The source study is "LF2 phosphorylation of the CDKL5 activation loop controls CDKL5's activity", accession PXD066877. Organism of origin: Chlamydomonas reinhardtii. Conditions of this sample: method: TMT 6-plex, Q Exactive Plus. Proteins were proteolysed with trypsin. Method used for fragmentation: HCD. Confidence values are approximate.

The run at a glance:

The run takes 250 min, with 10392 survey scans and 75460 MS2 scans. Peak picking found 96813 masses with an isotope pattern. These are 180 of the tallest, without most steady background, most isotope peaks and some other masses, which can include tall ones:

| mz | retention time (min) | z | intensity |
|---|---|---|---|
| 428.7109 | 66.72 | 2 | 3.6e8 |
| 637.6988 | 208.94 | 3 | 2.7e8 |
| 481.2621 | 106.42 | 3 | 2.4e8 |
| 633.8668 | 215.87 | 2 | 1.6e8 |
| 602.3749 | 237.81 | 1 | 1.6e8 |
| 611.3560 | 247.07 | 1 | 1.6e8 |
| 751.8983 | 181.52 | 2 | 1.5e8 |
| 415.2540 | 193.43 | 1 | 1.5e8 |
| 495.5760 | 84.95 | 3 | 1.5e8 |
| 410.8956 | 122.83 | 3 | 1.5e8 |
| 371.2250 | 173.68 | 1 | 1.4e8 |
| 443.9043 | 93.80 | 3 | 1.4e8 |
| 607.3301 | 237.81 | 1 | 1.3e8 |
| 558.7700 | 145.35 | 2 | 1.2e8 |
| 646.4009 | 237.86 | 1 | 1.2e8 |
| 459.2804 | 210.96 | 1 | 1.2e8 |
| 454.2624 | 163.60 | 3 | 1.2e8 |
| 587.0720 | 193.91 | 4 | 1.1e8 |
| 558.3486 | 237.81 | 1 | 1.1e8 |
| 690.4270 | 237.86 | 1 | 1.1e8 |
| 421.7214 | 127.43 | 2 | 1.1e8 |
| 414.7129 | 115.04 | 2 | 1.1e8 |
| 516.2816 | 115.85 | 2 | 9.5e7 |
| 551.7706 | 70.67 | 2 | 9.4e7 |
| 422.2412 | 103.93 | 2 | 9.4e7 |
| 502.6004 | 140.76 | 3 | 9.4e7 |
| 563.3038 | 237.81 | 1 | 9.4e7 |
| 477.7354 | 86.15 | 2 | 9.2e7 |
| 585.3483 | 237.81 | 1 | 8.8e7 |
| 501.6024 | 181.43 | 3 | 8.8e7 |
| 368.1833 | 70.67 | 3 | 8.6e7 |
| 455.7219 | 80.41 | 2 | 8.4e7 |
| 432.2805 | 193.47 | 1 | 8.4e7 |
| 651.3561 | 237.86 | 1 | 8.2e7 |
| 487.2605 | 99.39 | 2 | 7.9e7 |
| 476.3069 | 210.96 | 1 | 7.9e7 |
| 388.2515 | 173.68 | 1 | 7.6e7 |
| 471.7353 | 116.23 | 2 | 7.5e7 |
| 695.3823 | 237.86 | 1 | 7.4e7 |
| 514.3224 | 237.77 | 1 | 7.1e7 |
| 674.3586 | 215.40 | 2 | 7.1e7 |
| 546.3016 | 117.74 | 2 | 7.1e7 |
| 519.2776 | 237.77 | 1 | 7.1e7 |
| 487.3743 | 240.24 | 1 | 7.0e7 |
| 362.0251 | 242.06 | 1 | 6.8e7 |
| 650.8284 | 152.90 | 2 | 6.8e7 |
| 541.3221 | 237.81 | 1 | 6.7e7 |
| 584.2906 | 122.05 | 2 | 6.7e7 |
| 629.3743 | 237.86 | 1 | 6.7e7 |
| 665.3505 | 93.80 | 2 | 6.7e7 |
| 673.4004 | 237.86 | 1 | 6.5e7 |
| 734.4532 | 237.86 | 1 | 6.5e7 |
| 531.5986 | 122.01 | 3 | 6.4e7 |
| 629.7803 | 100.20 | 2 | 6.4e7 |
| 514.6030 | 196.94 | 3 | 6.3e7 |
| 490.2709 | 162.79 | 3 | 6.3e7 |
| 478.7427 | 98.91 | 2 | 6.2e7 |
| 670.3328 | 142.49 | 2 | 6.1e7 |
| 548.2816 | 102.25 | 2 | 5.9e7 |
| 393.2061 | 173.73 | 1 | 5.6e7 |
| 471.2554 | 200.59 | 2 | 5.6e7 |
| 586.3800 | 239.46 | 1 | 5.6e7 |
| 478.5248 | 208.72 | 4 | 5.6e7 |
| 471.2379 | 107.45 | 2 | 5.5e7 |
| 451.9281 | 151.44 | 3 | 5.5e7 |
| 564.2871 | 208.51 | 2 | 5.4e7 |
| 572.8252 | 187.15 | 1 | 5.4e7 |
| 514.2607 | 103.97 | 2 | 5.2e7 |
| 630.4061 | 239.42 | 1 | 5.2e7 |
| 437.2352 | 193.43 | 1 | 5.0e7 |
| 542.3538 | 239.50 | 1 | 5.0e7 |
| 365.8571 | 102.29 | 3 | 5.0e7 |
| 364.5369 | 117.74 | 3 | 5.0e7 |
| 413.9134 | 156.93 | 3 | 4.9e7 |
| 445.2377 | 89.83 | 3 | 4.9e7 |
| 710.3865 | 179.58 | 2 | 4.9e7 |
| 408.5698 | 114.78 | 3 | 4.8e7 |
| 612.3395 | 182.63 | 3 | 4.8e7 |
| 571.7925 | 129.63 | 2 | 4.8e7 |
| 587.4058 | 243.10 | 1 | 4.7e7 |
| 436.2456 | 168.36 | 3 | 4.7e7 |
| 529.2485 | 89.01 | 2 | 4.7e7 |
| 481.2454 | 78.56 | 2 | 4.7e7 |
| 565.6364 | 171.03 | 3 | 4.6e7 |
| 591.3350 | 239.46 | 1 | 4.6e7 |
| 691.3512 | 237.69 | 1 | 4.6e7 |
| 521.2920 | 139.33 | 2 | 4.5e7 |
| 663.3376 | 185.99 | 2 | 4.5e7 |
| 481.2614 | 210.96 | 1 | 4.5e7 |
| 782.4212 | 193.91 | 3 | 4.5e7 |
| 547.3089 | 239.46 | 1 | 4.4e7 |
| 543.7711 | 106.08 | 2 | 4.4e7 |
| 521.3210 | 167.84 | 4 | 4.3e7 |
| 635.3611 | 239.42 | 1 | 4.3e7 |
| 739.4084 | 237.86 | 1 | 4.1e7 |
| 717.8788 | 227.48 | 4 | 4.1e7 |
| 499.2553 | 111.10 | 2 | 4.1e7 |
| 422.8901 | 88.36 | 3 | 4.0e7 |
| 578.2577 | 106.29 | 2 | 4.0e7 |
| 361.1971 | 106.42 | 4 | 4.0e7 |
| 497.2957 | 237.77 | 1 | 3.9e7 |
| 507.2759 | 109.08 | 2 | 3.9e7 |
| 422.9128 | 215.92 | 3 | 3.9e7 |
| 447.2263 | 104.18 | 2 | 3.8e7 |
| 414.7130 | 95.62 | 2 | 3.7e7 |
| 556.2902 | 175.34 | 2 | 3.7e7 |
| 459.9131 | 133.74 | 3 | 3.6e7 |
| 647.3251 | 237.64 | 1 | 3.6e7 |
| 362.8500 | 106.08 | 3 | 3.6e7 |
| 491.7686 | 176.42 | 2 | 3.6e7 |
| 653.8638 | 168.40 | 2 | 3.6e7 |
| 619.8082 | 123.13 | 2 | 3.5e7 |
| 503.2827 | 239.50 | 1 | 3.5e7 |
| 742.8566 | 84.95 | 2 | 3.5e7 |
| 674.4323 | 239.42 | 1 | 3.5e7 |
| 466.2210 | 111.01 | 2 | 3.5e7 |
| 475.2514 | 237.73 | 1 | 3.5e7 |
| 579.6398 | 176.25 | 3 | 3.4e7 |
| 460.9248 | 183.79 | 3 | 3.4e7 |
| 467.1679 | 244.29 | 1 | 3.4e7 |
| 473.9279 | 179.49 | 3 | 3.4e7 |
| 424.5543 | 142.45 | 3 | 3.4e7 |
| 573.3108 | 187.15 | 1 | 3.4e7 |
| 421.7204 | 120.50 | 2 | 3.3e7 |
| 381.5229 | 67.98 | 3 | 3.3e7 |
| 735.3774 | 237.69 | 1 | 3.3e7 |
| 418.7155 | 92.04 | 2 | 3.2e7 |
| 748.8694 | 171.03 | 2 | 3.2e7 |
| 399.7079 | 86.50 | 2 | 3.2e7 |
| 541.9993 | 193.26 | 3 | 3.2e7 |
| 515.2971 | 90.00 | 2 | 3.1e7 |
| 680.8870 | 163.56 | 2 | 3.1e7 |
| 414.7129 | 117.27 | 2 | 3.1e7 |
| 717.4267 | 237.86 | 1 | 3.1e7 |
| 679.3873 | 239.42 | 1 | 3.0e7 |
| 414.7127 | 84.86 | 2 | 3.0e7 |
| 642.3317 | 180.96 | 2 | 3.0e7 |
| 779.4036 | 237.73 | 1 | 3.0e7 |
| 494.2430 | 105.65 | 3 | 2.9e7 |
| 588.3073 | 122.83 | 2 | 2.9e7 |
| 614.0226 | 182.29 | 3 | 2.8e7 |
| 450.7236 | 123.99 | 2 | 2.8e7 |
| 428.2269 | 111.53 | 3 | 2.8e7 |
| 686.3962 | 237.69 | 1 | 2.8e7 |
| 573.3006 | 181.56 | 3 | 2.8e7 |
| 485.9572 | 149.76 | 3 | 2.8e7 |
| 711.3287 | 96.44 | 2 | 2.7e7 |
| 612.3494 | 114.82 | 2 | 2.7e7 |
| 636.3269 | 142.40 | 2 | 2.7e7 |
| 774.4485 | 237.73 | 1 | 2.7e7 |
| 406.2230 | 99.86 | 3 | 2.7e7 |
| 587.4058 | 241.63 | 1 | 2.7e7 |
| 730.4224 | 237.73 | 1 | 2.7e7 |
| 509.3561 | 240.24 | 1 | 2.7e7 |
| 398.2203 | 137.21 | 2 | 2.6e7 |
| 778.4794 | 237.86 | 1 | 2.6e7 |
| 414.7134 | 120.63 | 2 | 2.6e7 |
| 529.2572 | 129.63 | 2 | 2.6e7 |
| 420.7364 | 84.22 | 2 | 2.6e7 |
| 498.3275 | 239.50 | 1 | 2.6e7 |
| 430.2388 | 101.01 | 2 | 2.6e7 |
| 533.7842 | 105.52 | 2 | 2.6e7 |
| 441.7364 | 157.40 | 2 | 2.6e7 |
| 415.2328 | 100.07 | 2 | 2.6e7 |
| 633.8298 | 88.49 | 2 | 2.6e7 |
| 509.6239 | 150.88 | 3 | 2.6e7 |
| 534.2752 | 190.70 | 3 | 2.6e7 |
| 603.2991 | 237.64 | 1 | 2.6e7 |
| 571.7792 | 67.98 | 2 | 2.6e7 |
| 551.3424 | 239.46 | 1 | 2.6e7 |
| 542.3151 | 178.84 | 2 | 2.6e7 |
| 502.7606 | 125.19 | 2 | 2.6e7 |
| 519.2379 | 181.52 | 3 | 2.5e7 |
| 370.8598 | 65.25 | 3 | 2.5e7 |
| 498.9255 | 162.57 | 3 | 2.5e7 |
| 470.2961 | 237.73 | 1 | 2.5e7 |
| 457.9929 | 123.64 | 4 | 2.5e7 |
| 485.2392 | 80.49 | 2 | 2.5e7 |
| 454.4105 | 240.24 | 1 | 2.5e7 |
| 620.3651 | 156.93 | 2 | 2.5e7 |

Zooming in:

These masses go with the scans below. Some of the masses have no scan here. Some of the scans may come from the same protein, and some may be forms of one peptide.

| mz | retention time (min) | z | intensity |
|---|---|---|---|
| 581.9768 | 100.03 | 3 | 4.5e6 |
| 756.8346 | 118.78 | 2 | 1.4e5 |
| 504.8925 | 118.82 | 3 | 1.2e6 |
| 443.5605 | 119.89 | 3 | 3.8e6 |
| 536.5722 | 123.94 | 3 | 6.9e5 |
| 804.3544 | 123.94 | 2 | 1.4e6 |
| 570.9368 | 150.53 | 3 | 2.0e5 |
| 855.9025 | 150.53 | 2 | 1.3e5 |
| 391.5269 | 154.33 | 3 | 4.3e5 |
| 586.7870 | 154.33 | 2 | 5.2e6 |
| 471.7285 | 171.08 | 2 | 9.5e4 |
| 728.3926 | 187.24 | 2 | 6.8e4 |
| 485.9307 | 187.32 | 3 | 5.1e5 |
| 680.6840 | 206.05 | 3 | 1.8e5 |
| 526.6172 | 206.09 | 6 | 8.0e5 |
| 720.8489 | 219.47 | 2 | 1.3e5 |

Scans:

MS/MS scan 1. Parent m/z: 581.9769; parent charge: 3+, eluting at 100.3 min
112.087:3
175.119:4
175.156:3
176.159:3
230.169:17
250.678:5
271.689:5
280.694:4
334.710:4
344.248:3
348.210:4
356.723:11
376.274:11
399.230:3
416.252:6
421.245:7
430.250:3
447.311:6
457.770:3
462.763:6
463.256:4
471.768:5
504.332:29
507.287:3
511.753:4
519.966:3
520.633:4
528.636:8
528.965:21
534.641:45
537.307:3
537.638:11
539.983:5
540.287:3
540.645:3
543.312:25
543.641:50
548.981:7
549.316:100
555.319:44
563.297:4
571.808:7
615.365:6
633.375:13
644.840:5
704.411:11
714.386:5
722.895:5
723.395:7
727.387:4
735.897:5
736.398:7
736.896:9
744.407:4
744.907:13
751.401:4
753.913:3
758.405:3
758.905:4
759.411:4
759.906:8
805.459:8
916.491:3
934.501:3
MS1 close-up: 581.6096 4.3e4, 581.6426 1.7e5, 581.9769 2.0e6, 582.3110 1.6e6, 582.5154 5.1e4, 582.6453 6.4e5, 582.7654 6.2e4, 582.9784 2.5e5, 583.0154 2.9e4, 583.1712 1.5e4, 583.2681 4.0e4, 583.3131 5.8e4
Peak labels: none made
Assignment: no reliable match

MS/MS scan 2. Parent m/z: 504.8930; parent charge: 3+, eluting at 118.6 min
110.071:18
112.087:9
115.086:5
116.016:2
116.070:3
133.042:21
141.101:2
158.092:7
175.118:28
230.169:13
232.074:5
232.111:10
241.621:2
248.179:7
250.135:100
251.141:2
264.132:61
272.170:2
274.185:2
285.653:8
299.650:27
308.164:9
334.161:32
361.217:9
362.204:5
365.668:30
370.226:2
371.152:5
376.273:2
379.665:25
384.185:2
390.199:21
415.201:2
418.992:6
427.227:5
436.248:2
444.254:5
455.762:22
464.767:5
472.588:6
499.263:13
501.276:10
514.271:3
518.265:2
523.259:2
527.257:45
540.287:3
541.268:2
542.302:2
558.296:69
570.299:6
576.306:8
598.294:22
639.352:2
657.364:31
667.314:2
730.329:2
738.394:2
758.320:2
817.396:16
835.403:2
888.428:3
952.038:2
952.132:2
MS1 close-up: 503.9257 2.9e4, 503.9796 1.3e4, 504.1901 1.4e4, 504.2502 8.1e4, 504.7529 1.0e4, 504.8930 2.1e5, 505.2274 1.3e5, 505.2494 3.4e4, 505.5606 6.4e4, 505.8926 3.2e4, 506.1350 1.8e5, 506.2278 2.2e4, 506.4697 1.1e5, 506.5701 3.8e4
Peak labels: {"175.118": "y1 +R", "274.185": "y2 +V", "361.217": "y3 +S", "390.199": "b1 +(+229.16)-C(+57.02)", "527.257": "b2 +H", "264.132": "b2(2+)", "598.294": "b3 +A", "299.650": "b3(2+)", "758.320": "b4 +C(+57.02)", "379.665": "b4(2+)", "158.092": "y1-NH3", "444.254": "y4-H3PO4", "501.276": "y5-H3PO4", "251.141": "y5-H3PO4(2+)", "558.296": "y6-H3PO4", "657.364": "y7-H3PO4", "817.396": "y8-H3PO4", "888.428": "y9-H3PO4", "362.204": "a1", "499.263": "a2", "570.299": "a3", "730.329": "a4", "232.074": "int AC(+57.02)", "110.071": "H immonium", "112.087": "R-NH3 immonium", "133.042": "C(cam) immonium", "230.169": "intact tag"}
Assignment: (+229.16)-C(+57.02)HAC(+57.02)VGGT(+79.97)SVR - good, 95%
Source protein: RNA helicase (CHLRE_06g298650v5, A0A2K3DQS2)

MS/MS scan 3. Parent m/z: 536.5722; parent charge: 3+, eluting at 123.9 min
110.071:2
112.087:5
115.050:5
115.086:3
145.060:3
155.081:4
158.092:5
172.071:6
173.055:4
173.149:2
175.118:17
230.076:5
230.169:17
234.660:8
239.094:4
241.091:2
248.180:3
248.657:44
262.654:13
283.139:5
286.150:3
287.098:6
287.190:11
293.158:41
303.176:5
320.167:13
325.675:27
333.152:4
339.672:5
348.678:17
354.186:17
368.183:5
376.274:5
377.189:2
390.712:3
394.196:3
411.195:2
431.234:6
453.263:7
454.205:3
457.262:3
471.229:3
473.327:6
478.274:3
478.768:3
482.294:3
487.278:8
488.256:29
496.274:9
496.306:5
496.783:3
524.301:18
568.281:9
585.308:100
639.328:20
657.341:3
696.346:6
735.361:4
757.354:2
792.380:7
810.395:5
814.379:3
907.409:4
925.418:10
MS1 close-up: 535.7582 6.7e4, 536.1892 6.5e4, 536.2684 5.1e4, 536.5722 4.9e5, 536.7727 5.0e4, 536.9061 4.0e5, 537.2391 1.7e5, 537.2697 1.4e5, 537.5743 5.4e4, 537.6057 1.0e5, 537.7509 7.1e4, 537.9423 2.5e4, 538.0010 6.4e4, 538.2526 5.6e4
Peak labels: {"175.118": "y1 +R", "303.176": "y2 +Q", "431.234": "y3 +Q", "488.256": "y4 +G", "585.308": "y5 +P", "293.158": "y5(2+)", "757.354": "y7 +GD", "814.379": "y8 +G", "287.190": "b1 +(+229.16)-G", "158.092": "y1-NH3", "286.150": "y2-NH3", "471.229": "y4-NH3", "568.281": "y5-NH3", "453.263": "b3-H3PO4", "524.301": "b4-H3PO4", "639.328": "b5-H3PO4", "696.346": "b6-H3PO4", "810.395": "b8-H3PO4", "925.418": "b9-H3PO4", "115.050": "int GG", "145.060": "int DG-CO", "155.081": "int PG", "172.071": "int GGG", "173.055": "int DG", "230.076": "int DGG", "283.139": "int PGQ", "287.098": "int DGGG", "411.195": "int PGQQ", "112.087": "R-NH3 immonium", "230.169": "intact tag"}
Assignment: (+229.16)-GPS(+79.97)ADGGGDPGQQR - firm, 99%
Source protein: Flagellar associated protein (CHLRE_11g467531v5, A0A2K3D764)

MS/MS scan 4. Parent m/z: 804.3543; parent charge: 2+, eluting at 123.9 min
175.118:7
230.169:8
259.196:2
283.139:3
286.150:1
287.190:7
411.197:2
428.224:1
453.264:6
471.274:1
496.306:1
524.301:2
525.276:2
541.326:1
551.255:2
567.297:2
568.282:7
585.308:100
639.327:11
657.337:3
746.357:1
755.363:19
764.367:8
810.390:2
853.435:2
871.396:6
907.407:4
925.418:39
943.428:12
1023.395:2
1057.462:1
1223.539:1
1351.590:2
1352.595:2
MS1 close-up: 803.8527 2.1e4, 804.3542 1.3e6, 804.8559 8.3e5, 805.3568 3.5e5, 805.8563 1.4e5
Same neutral mass as scan 3, in a different charge state and at about the same time. The peaks in common include scan 3's b1, y1 and y5.
Peak labels: {"175.118": "y1 +R", "585.308": "y5", "871.396": "y9", "1057.462": "y11 +AD", "287.190": "b1 +(+229.16)-G", "1023.395": "b9", "286.150": "y2-NH3", "568.282": "y5-NH3", "1223.539": "y13-H3PO4", "453.264": "b3-H3PO4", "524.301": "b4-H3PO4", "639.327": "b5-H3PO4", "810.390": "b8-H3PO4", "925.418": "b9-H3PO4", "259.196": "a1", "755.363": "precursor-H3PO4(2+)", "283.139": "int PGQ", "411.197": "int PGQQ", "230.169": "intact tag"}
Assignment: (+229.16)-GPS(+79.97)ADGGGDPGQQR - firm, 99%
Source protein: Flagellar associated protein (CHLRE_11g467531v5, A0A2K3D764)

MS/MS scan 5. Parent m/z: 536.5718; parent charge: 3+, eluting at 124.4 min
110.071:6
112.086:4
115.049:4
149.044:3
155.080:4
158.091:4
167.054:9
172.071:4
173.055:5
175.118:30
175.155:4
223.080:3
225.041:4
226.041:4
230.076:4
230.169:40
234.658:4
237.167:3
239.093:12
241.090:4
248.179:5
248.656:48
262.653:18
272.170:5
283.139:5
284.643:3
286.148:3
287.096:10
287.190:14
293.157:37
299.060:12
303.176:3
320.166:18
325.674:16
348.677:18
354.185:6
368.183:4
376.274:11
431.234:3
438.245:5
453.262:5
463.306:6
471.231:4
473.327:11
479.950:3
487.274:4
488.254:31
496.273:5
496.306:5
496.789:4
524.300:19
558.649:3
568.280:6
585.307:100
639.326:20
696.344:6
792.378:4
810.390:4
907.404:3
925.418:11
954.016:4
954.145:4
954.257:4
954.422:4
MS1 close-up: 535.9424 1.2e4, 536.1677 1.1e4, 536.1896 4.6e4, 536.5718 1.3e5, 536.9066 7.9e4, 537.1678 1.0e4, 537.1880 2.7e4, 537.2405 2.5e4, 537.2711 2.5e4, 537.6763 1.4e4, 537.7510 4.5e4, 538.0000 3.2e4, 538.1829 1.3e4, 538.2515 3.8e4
Same neutral mass as scan 4, in a different charge state. Shared peaks include scan 4's b1, y1 and y5.
Peak labels: {"175.118": "y1 +R", "303.176": "y2 +Q", "431.234": "y3 +Q", "488.254": "y4 +G", "585.307": "y5 +P", "293.157": "y5(2+)", "287.190": "b1 +(+229.16)-G", "158.091": "y1-NH3", "286.148": "y2-NH3", "471.231": "y4-NH3", "568.280": "y5-NH3", "284.643": "y5-NH3(2+)", "453.262": "b3-H3PO4", "524.300": "b4-H3PO4", "639.326": "b5-H3PO4", "696.344": "b6-H3PO4", "810.390": "b8-H3PO4", "925.418": "b9-H3PO4", "115.049": "int GG", "155.080": "int PG", "172.071": "int GGG", "173.055": "int DG", "230.076": "int DGG", "283.139": "int PGQ", "287.096": "int DGGG", "112.086": "R-NH3 immonium", "230.169": "intact tag"}
Assignment: (+229.16)-GPS(+79.97)ADGGGDPGQQR - firm, 99%
Source protein: Flagellar associated protein (CHLRE_11g467531v5, A0A2K3D764)

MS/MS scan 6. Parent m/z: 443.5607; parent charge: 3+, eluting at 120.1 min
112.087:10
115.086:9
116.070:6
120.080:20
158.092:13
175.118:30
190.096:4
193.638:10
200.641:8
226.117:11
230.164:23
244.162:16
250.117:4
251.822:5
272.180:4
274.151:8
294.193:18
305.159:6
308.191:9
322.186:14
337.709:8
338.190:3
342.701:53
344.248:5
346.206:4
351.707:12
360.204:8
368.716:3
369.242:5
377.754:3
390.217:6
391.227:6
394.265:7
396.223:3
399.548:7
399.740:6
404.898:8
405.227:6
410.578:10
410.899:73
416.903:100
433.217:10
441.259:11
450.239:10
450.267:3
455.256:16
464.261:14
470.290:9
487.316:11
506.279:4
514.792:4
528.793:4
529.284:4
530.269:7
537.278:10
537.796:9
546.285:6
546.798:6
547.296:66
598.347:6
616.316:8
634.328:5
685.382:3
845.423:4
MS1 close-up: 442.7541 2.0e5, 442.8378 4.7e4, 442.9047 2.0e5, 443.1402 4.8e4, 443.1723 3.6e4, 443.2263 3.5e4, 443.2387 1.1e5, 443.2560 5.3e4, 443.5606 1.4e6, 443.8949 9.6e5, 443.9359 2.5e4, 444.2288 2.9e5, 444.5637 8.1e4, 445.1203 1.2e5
Peak labels: {"175.118": "y1 +R", "322.186": "y2 +F", "450.239": "y3 +Q", "547.296": "y4 +P", "274.151": "y4(2+)", "193.638": "b1(2+) +(+229.16)-R", "487.316": "b2 +T", "244.162": "b2(2+)", "308.191": "b3(2+) +Q", "158.092": "y1-NH3", "305.159": "y2-NH3", "433.217": "y3-NH3", "529.284": "y4-H2O", "530.269": "y4-NH3", "616.316": "y5-H3PO4", "845.423": "y7-H3PO4", "470.290": "b2-NH3", "598.347": "b3-NH3", "342.701": "b4-H3PO4(2+)", "391.227": "b5-H3PO4(2+)", "455.256": "b6-H3PO4(2+)", "528.793": "b7-H3PO4(2+)", "410.899": "precursor-H3PO4(3+)", "226.117": "int PQ", "112.087": "R-NH3 immonium", "120.080": "F immonium"}
Assignment: (+229.16)-RTQS(+79.97)PQFR - firm, 99%
Source protein: Uridine kinase (CHLRE_16g681850v5, A0A2K3CV13)

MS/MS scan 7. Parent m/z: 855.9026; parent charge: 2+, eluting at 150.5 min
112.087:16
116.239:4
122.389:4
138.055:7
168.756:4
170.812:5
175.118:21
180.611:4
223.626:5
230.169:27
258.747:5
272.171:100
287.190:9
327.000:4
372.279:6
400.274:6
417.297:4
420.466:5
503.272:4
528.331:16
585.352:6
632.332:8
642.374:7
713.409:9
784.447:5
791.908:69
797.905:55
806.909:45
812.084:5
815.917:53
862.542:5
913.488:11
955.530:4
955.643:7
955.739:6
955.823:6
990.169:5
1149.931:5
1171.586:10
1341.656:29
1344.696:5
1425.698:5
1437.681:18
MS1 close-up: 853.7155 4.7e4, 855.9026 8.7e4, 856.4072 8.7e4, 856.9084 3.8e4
Peak labels: {"175.118": "y1 +R", "272.171": "y2 +P", "287.190": "b1 +(+229.16)-G", "400.274": "b2 +L", "528.331": "b3 +Q", "585.352": "b4 +G", "642.374": "b5 +G", "713.409": "b6 +A", "784.447": "b7 +A", "913.488": "b8 +E", "1171.586": "b12", "1341.656": "b14-H3PO4", "372.279": "a2", "806.909": "precursor-H3PO4(2+)", "112.087": "R-NH3 immonium", "230.169": "intact tag"}
Assignment: (+229.16)-GLQGGAAEGGGSST(+79.97)PR - good, 90%; or (+229.16)-GLQGGAAEGGGSS(+79.97)TPR - speculative, 10%
The doubt is over which residue is modified.
Source protein: Uncharacterized protein (CHLRE_02g147350v5, A0A2K3E3M4)

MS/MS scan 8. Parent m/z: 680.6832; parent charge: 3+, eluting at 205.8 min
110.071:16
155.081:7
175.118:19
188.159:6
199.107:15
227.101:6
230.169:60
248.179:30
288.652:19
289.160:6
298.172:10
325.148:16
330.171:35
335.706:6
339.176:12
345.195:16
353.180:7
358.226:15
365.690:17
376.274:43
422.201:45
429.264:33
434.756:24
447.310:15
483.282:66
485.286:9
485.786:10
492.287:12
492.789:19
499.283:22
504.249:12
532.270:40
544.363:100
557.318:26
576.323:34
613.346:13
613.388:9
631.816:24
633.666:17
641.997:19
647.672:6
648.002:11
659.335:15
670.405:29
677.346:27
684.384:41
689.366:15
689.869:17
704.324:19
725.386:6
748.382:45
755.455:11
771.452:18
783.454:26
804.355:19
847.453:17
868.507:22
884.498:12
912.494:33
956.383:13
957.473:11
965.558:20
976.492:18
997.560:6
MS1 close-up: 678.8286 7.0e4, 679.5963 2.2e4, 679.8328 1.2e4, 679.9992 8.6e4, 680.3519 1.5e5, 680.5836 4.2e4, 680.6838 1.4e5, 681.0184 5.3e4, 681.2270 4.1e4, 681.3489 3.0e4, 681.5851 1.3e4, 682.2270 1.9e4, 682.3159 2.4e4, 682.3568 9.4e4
Peak labels: {"376.274": "y1 +K(+229.16)", "447.310": "y2 +A", "544.363": "y3 +P", "532.270": "y8(2+)", "358.226": "b2 +(+229.16)-GA", "429.264": "b3 +A", "677.346": "b5 +M(+15.99)T", "748.382": "b6 +A", "847.453": "b7 +V", "976.492": "b8 +E", "613.388": "y4-H3PO4", "670.405": "y5-H3PO4", "335.706": "y5-H3PO4(2+)", "771.452": "y6-H3PO4", "868.507": "y7-H3PO4", "434.756": "y7-H3PO4(2+)", "965.558": "y8-H3PO4", "483.282": "y8-H3PO4(2+)", "613.346": "b5-CH4SO", "659.335": "b5-H2O", "684.384": "b6-CH4SO", "783.454": "b7-CH4SO", "912.494": "b8-CH4SO", "199.107": "int PT", "227.101": "int EP", "353.180": "int PPTG", "230.169": "intact tag"}
Assignment: (+229.16)-GAAM(+15.99)TAVEPPTGS(+79.97)PAK(+229.16) as its M+1 isotope - firm, 99%
Source protein: Flagellar associated protein (CHLRE_11g467531v5, A0A2K3D764)

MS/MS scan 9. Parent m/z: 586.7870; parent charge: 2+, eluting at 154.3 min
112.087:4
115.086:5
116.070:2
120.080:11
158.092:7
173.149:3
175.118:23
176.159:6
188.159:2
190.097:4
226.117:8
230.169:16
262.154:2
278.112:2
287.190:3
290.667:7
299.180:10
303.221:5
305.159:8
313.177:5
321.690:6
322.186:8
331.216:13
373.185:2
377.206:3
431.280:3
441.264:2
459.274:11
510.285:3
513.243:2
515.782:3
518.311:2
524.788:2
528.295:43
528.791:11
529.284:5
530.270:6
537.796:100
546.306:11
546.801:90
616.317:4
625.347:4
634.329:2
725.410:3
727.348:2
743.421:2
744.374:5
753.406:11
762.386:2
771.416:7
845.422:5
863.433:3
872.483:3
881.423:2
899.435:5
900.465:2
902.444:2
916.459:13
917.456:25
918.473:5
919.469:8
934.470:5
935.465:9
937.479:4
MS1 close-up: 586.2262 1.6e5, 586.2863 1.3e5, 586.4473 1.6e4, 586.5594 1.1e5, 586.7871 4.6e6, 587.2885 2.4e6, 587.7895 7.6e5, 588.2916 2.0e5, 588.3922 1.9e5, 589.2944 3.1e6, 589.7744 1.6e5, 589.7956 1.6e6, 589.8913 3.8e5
Against scan 6, this peptide measures about 156.10 Da lighter. The peaks in common include scan 6's y1 and y2. Shifted by that mass: that scan's b2 to 331.216 (b1 here).
Peak labels: {"175.118": "y1 +R", "322.186": "y2 +F", "331.216": "b1 +(+229.16)-T", "459.274": "b2 +Q", "158.092": "y1-NH3", "305.159": "y2-NH3", "530.270": "y4-NH3", "616.317": "y5-H3PO4", "744.374": "y6-H3PO4", "441.264": "b2-H2O", "528.295": "b3-H3PO4", "625.347": "b4-H3PO4", "753.406": "b5-H3PO4", "900.465": "b6-H3PO4", "303.221": "a1", "431.280": "a2", "537.796": "precursor-H3PO4(2+)", "226.117": "int PQ", "373.185": "int PQF", "112.087": "R-NH3 immonium", "120.080": "F immonium", "230.169": "intact tag"}
Assignment: (+229.16)-TQS(+79.97)PQFR - firm, 99%
Source protein: Uridine kinase (CHLRE_16g681850v5, A0A2K3CV13)

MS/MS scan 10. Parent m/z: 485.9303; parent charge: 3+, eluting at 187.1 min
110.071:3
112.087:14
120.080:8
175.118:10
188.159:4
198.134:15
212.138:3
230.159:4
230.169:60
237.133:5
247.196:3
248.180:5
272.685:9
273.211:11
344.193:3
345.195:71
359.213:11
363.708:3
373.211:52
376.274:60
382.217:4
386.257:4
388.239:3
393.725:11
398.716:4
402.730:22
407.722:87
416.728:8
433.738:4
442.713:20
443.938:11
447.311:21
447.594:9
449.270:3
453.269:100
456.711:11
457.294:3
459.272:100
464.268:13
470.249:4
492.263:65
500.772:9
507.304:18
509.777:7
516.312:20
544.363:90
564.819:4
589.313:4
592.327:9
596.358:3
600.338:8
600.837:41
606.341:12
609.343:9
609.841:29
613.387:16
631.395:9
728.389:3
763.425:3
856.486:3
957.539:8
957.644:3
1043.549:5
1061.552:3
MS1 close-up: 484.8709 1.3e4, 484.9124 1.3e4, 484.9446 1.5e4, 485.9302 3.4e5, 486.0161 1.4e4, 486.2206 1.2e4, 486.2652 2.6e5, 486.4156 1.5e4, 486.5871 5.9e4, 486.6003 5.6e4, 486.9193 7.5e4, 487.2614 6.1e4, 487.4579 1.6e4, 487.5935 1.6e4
Peak labels: {"376.274": "y1 +K(+229.16)", "447.311": "y2 +A", "544.363": "y3 +P", "272.685": "y3(2+)", "345.195": "b1 +(+229.16)-D", "492.263": "b2 +F", "589.313": "b3 +P", "373.211": "b4(2+) +R", "456.711": "b5(2+) +S(+79.97)", "613.387": "y4-H3PO4", "507.304": "y7-H3PO4(2+)", "728.389": "b4-NH3", "407.722": "b5-H3PO4(2+)", "464.268": "a2", "453.269": "precursor-H3PO4(3+)", "112.087": "R-NH3 immonium", "120.080": "F immonium", "230.169": "intact tag"}
Assignment: (+229.16)-DFPRS(+79.97)PAK(+229.16) - firm, 99%
Source protein: CTP synthase (CHLRE_09g406050v5, A0A2K3DF88)

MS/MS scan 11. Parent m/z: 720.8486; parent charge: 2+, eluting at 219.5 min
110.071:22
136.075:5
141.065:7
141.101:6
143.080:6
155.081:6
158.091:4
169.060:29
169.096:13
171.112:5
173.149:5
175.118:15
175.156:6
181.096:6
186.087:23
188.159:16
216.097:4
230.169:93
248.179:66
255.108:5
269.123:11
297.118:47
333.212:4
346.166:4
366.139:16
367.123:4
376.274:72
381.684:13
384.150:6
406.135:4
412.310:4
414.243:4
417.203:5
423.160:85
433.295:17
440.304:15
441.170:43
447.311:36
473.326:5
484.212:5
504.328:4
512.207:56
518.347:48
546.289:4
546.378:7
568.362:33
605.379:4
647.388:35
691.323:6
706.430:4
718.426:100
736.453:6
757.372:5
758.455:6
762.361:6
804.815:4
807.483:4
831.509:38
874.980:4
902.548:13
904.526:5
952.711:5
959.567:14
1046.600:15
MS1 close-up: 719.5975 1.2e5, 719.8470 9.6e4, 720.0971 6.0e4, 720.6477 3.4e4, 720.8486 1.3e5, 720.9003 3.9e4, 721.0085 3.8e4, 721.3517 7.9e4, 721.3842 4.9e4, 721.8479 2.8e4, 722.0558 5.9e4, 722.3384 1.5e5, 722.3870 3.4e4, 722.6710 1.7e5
Peak labels: {"376.274": "y1 +K(+229.16)", "447.311": "y2 +A", "518.347": "y3 +A", "647.388": "y4 +E", "718.426": "y5 +A", "831.509": "y6 +I", "902.548": "y7 +A", "959.567": "y8 +G", "1046.600": "y9 +S", "169.060": "b2-H3PO4", "297.118": "b3-H3PO4", "384.150": "b4-H3PO4", "441.170": "b5-H3PO4", "512.207": "b6-H3PO4", "143.080": "int AA", "158.091": "int GQ-CO", "186.087": "int GQ", "216.097": "int QS", "230.169": "intact tag"}
Assignment: (+42.01)-S(+79.97)GQSGAIAEAAK(+229.16) - firm, 99%
Source protein: Profilin (CHLRE_16g664400v5, A8JFA1)

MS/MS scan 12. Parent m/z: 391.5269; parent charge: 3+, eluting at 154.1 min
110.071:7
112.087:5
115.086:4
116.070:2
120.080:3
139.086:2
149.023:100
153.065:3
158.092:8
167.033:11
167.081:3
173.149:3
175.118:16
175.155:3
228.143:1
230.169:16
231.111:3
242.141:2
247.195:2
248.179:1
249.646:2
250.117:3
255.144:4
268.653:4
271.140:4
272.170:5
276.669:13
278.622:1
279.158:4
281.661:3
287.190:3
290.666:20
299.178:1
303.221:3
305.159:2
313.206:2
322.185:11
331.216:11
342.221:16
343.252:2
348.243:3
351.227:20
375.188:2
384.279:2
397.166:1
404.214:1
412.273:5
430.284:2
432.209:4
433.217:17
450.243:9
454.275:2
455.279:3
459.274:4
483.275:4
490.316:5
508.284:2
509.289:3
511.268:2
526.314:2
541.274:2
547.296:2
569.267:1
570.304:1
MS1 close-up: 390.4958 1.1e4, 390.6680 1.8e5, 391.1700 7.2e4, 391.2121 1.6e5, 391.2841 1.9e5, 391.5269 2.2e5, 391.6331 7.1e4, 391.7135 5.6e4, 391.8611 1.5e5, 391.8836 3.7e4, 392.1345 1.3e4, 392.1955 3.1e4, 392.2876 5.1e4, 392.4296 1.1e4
Same neutral mass as scan 9, in a different charge state and at about the same time. Recurring here: scan 9's b1, b2, y1 and y2.
Peak labels: {"175.118": "y1 +R", "322.185": "y2 +F", "450.243": "y3 +Q", "547.296": "y4 +P", "331.216": "b1 +(+229.16)-T", "459.274": "b2 +Q", "158.092": "y1-NH3", "305.159": "y2-NH3", "433.217": "y3-NH3", "303.221": "a1", "112.087": "R-NH3 immonium", "120.080": "F immonium", "230.169": "intact tag"}
Assignment: (+229.16)-TQS(+79.97)PQFR - firm, 99%
Source protein: Uridine kinase (CHLRE_16g681850v5, A0A2K3CV13)

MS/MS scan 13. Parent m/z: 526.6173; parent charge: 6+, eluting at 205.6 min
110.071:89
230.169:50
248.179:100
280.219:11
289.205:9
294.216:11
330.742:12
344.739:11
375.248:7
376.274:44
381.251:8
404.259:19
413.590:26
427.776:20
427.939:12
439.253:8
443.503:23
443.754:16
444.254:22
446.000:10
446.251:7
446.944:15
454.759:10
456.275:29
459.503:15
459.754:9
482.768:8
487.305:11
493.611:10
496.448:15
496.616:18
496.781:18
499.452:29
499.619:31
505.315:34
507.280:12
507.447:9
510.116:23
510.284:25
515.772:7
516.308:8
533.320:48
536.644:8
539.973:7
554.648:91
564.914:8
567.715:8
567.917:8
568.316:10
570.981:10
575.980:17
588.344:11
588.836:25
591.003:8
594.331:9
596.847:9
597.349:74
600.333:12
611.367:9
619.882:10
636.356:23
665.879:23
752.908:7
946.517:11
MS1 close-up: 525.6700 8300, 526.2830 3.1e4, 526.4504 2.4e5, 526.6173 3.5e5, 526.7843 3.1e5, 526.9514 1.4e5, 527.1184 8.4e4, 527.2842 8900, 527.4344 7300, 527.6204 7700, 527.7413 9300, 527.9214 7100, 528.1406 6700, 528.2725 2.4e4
Peak labels: none made
Assignment: none found

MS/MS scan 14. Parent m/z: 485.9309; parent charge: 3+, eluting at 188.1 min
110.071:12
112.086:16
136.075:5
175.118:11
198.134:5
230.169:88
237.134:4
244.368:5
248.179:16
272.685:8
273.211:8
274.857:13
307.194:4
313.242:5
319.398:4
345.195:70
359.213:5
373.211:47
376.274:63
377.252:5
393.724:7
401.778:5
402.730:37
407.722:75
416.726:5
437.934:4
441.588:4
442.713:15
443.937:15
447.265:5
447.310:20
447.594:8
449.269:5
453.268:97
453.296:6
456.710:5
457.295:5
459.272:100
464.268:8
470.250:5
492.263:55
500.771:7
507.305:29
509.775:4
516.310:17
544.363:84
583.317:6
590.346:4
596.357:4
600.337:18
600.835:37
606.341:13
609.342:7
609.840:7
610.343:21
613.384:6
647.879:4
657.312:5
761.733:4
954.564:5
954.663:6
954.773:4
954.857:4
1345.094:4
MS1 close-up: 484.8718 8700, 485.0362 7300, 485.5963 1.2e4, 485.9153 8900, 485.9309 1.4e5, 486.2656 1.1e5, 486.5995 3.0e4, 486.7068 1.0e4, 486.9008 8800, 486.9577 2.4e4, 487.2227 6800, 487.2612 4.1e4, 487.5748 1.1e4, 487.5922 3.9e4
Same precursor as scan 10. Shared peaks include scan 10's b1, b2, b4(2+), b5(2+), y1, y2, y3 and y3(2+).
Peak labels: {"376.274": "y1 +K(+229.16)", "447.310": "y2 +A", "544.363": "y3 +P", "272.685": "y3(2+)", "345.195": "b1 +(+229.16)-D", "492.263": "b2 +F", "373.211": "b4(2+) +PR", "456.710": "b5(2+) +S(+79.97)", "613.384": "y4-H3PO4", "307.194": "y4-H3PO4(2+)", "507.305": "y7-H3PO4(2+)", "407.722": "b5-H3PO4(2+)", "464.268": "a2", "453.268": "precursor-H3PO4(3+)", "112.086": "R-NH3 immonium", "230.169": "intact tag"}
Assignment: (+229.16)-DFPRS(+79.97)PAK(+229.16) - firm, 99%
Source protein: CTP synthase (CHLRE_09g406050v5, A0A2K3DF88)

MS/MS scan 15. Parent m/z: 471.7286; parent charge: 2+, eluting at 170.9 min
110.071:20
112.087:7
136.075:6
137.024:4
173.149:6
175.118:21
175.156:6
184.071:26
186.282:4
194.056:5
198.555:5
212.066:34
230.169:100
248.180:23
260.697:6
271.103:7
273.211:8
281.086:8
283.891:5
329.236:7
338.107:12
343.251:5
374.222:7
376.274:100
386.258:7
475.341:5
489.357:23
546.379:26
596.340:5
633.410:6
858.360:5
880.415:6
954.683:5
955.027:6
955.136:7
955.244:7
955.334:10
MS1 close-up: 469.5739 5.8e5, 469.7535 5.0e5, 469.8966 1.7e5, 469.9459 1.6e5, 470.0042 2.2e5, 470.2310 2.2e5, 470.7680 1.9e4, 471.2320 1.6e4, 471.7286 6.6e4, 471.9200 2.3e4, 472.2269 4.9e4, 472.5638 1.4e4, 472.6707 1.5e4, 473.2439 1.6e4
Peak labels: none made
Assignment: none found

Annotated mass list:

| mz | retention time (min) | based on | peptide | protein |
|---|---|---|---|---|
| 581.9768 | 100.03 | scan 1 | unknown | - |
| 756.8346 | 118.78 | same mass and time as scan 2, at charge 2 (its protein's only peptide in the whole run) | (+229.16)-C(+57.02)HAC(+57.02)VGGT(+79.97)SVR | RNA helicase (A0A2K3DQS2) (rests on one peptide) |
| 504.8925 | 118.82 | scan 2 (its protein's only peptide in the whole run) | (+229.16)-C(+57.02)HAC(+57.02)VGGT(+79.97)SVR | RNA helicase (A0A2K3DQS2) (rests on one peptide) |
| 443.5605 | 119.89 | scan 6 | (+229.16)-RTQS(+79.97)PQFR | Uridine kinase (A0A2K3CV13) |
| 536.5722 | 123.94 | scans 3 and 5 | (+229.16)-GPS(+79.97)ADGGGDPGQQR | Flagellar associated protein (A0A2K3D764) |
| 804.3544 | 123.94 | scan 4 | (+229.16)-GPS(+79.97)ADGGGDPGQQR | Flagellar associated protein (A0A2K3D764) |
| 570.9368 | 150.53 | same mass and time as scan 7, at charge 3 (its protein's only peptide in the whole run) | (+229.16)-GLQGGAAEGGGSST(+79.97)PR (site uncertain) | Uncharacterized protein (A0A2K3E3M4) (rests on one peptide) |
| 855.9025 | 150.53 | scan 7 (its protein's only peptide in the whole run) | (+229.16)-GLQGGAAEGGGSST(+79.97)PR (site uncertain) | Uncharacterized protein (A0A2K3E3M4) (rests on one peptide) |
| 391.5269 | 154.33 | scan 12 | (+229.16)-TQS(+79.97)PQFR | Uridine kinase (A0A2K3CV13) |
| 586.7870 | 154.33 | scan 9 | (+229.16)-TQS(+79.97)PQFR | Uridine kinase (A0A2K3CV13) |
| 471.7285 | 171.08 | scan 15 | unknown | - |
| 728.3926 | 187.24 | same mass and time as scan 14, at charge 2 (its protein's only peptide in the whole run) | (+229.16)-DFPRS(+79.97)PAK(+229.16) | CTP synthase (A0A2K3DF88) (rests on one peptide) |
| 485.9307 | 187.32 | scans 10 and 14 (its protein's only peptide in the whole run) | (+229.16)-DFPRS(+79.97)PAK(+229.16) | CTP synthase (A0A2K3DF88) (rests on one peptide) |
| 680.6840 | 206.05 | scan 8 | (+229.16)-GAAM(+15.99)TAVEPPTGS(+79.97)PAK(+229.16) as its M+1 isotope | Flagellar associated protein (A0A2K3D764) |
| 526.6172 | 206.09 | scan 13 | unknown | - |
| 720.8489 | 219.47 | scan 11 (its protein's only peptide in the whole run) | (+42.01)-S(+79.97)GQSGAIAEAAK(+229.16) | Profilin (A8JFA1) (rests on one peptide) |

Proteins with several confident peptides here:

- Scans 3, 4, 5 and 8: 2 peptides of Flagellar associated protein (CHLRE_11g467531v5, A0A2K3D764). These scans cover residues 17-30 and 387-402 of its 421 residues.
- Scans 6, 9 and 12: 2 peptides of Uridine kinase (CHLRE_16g681850v5, A0A2K3CV13). These scans cover residues 24-31 of its 455 residues.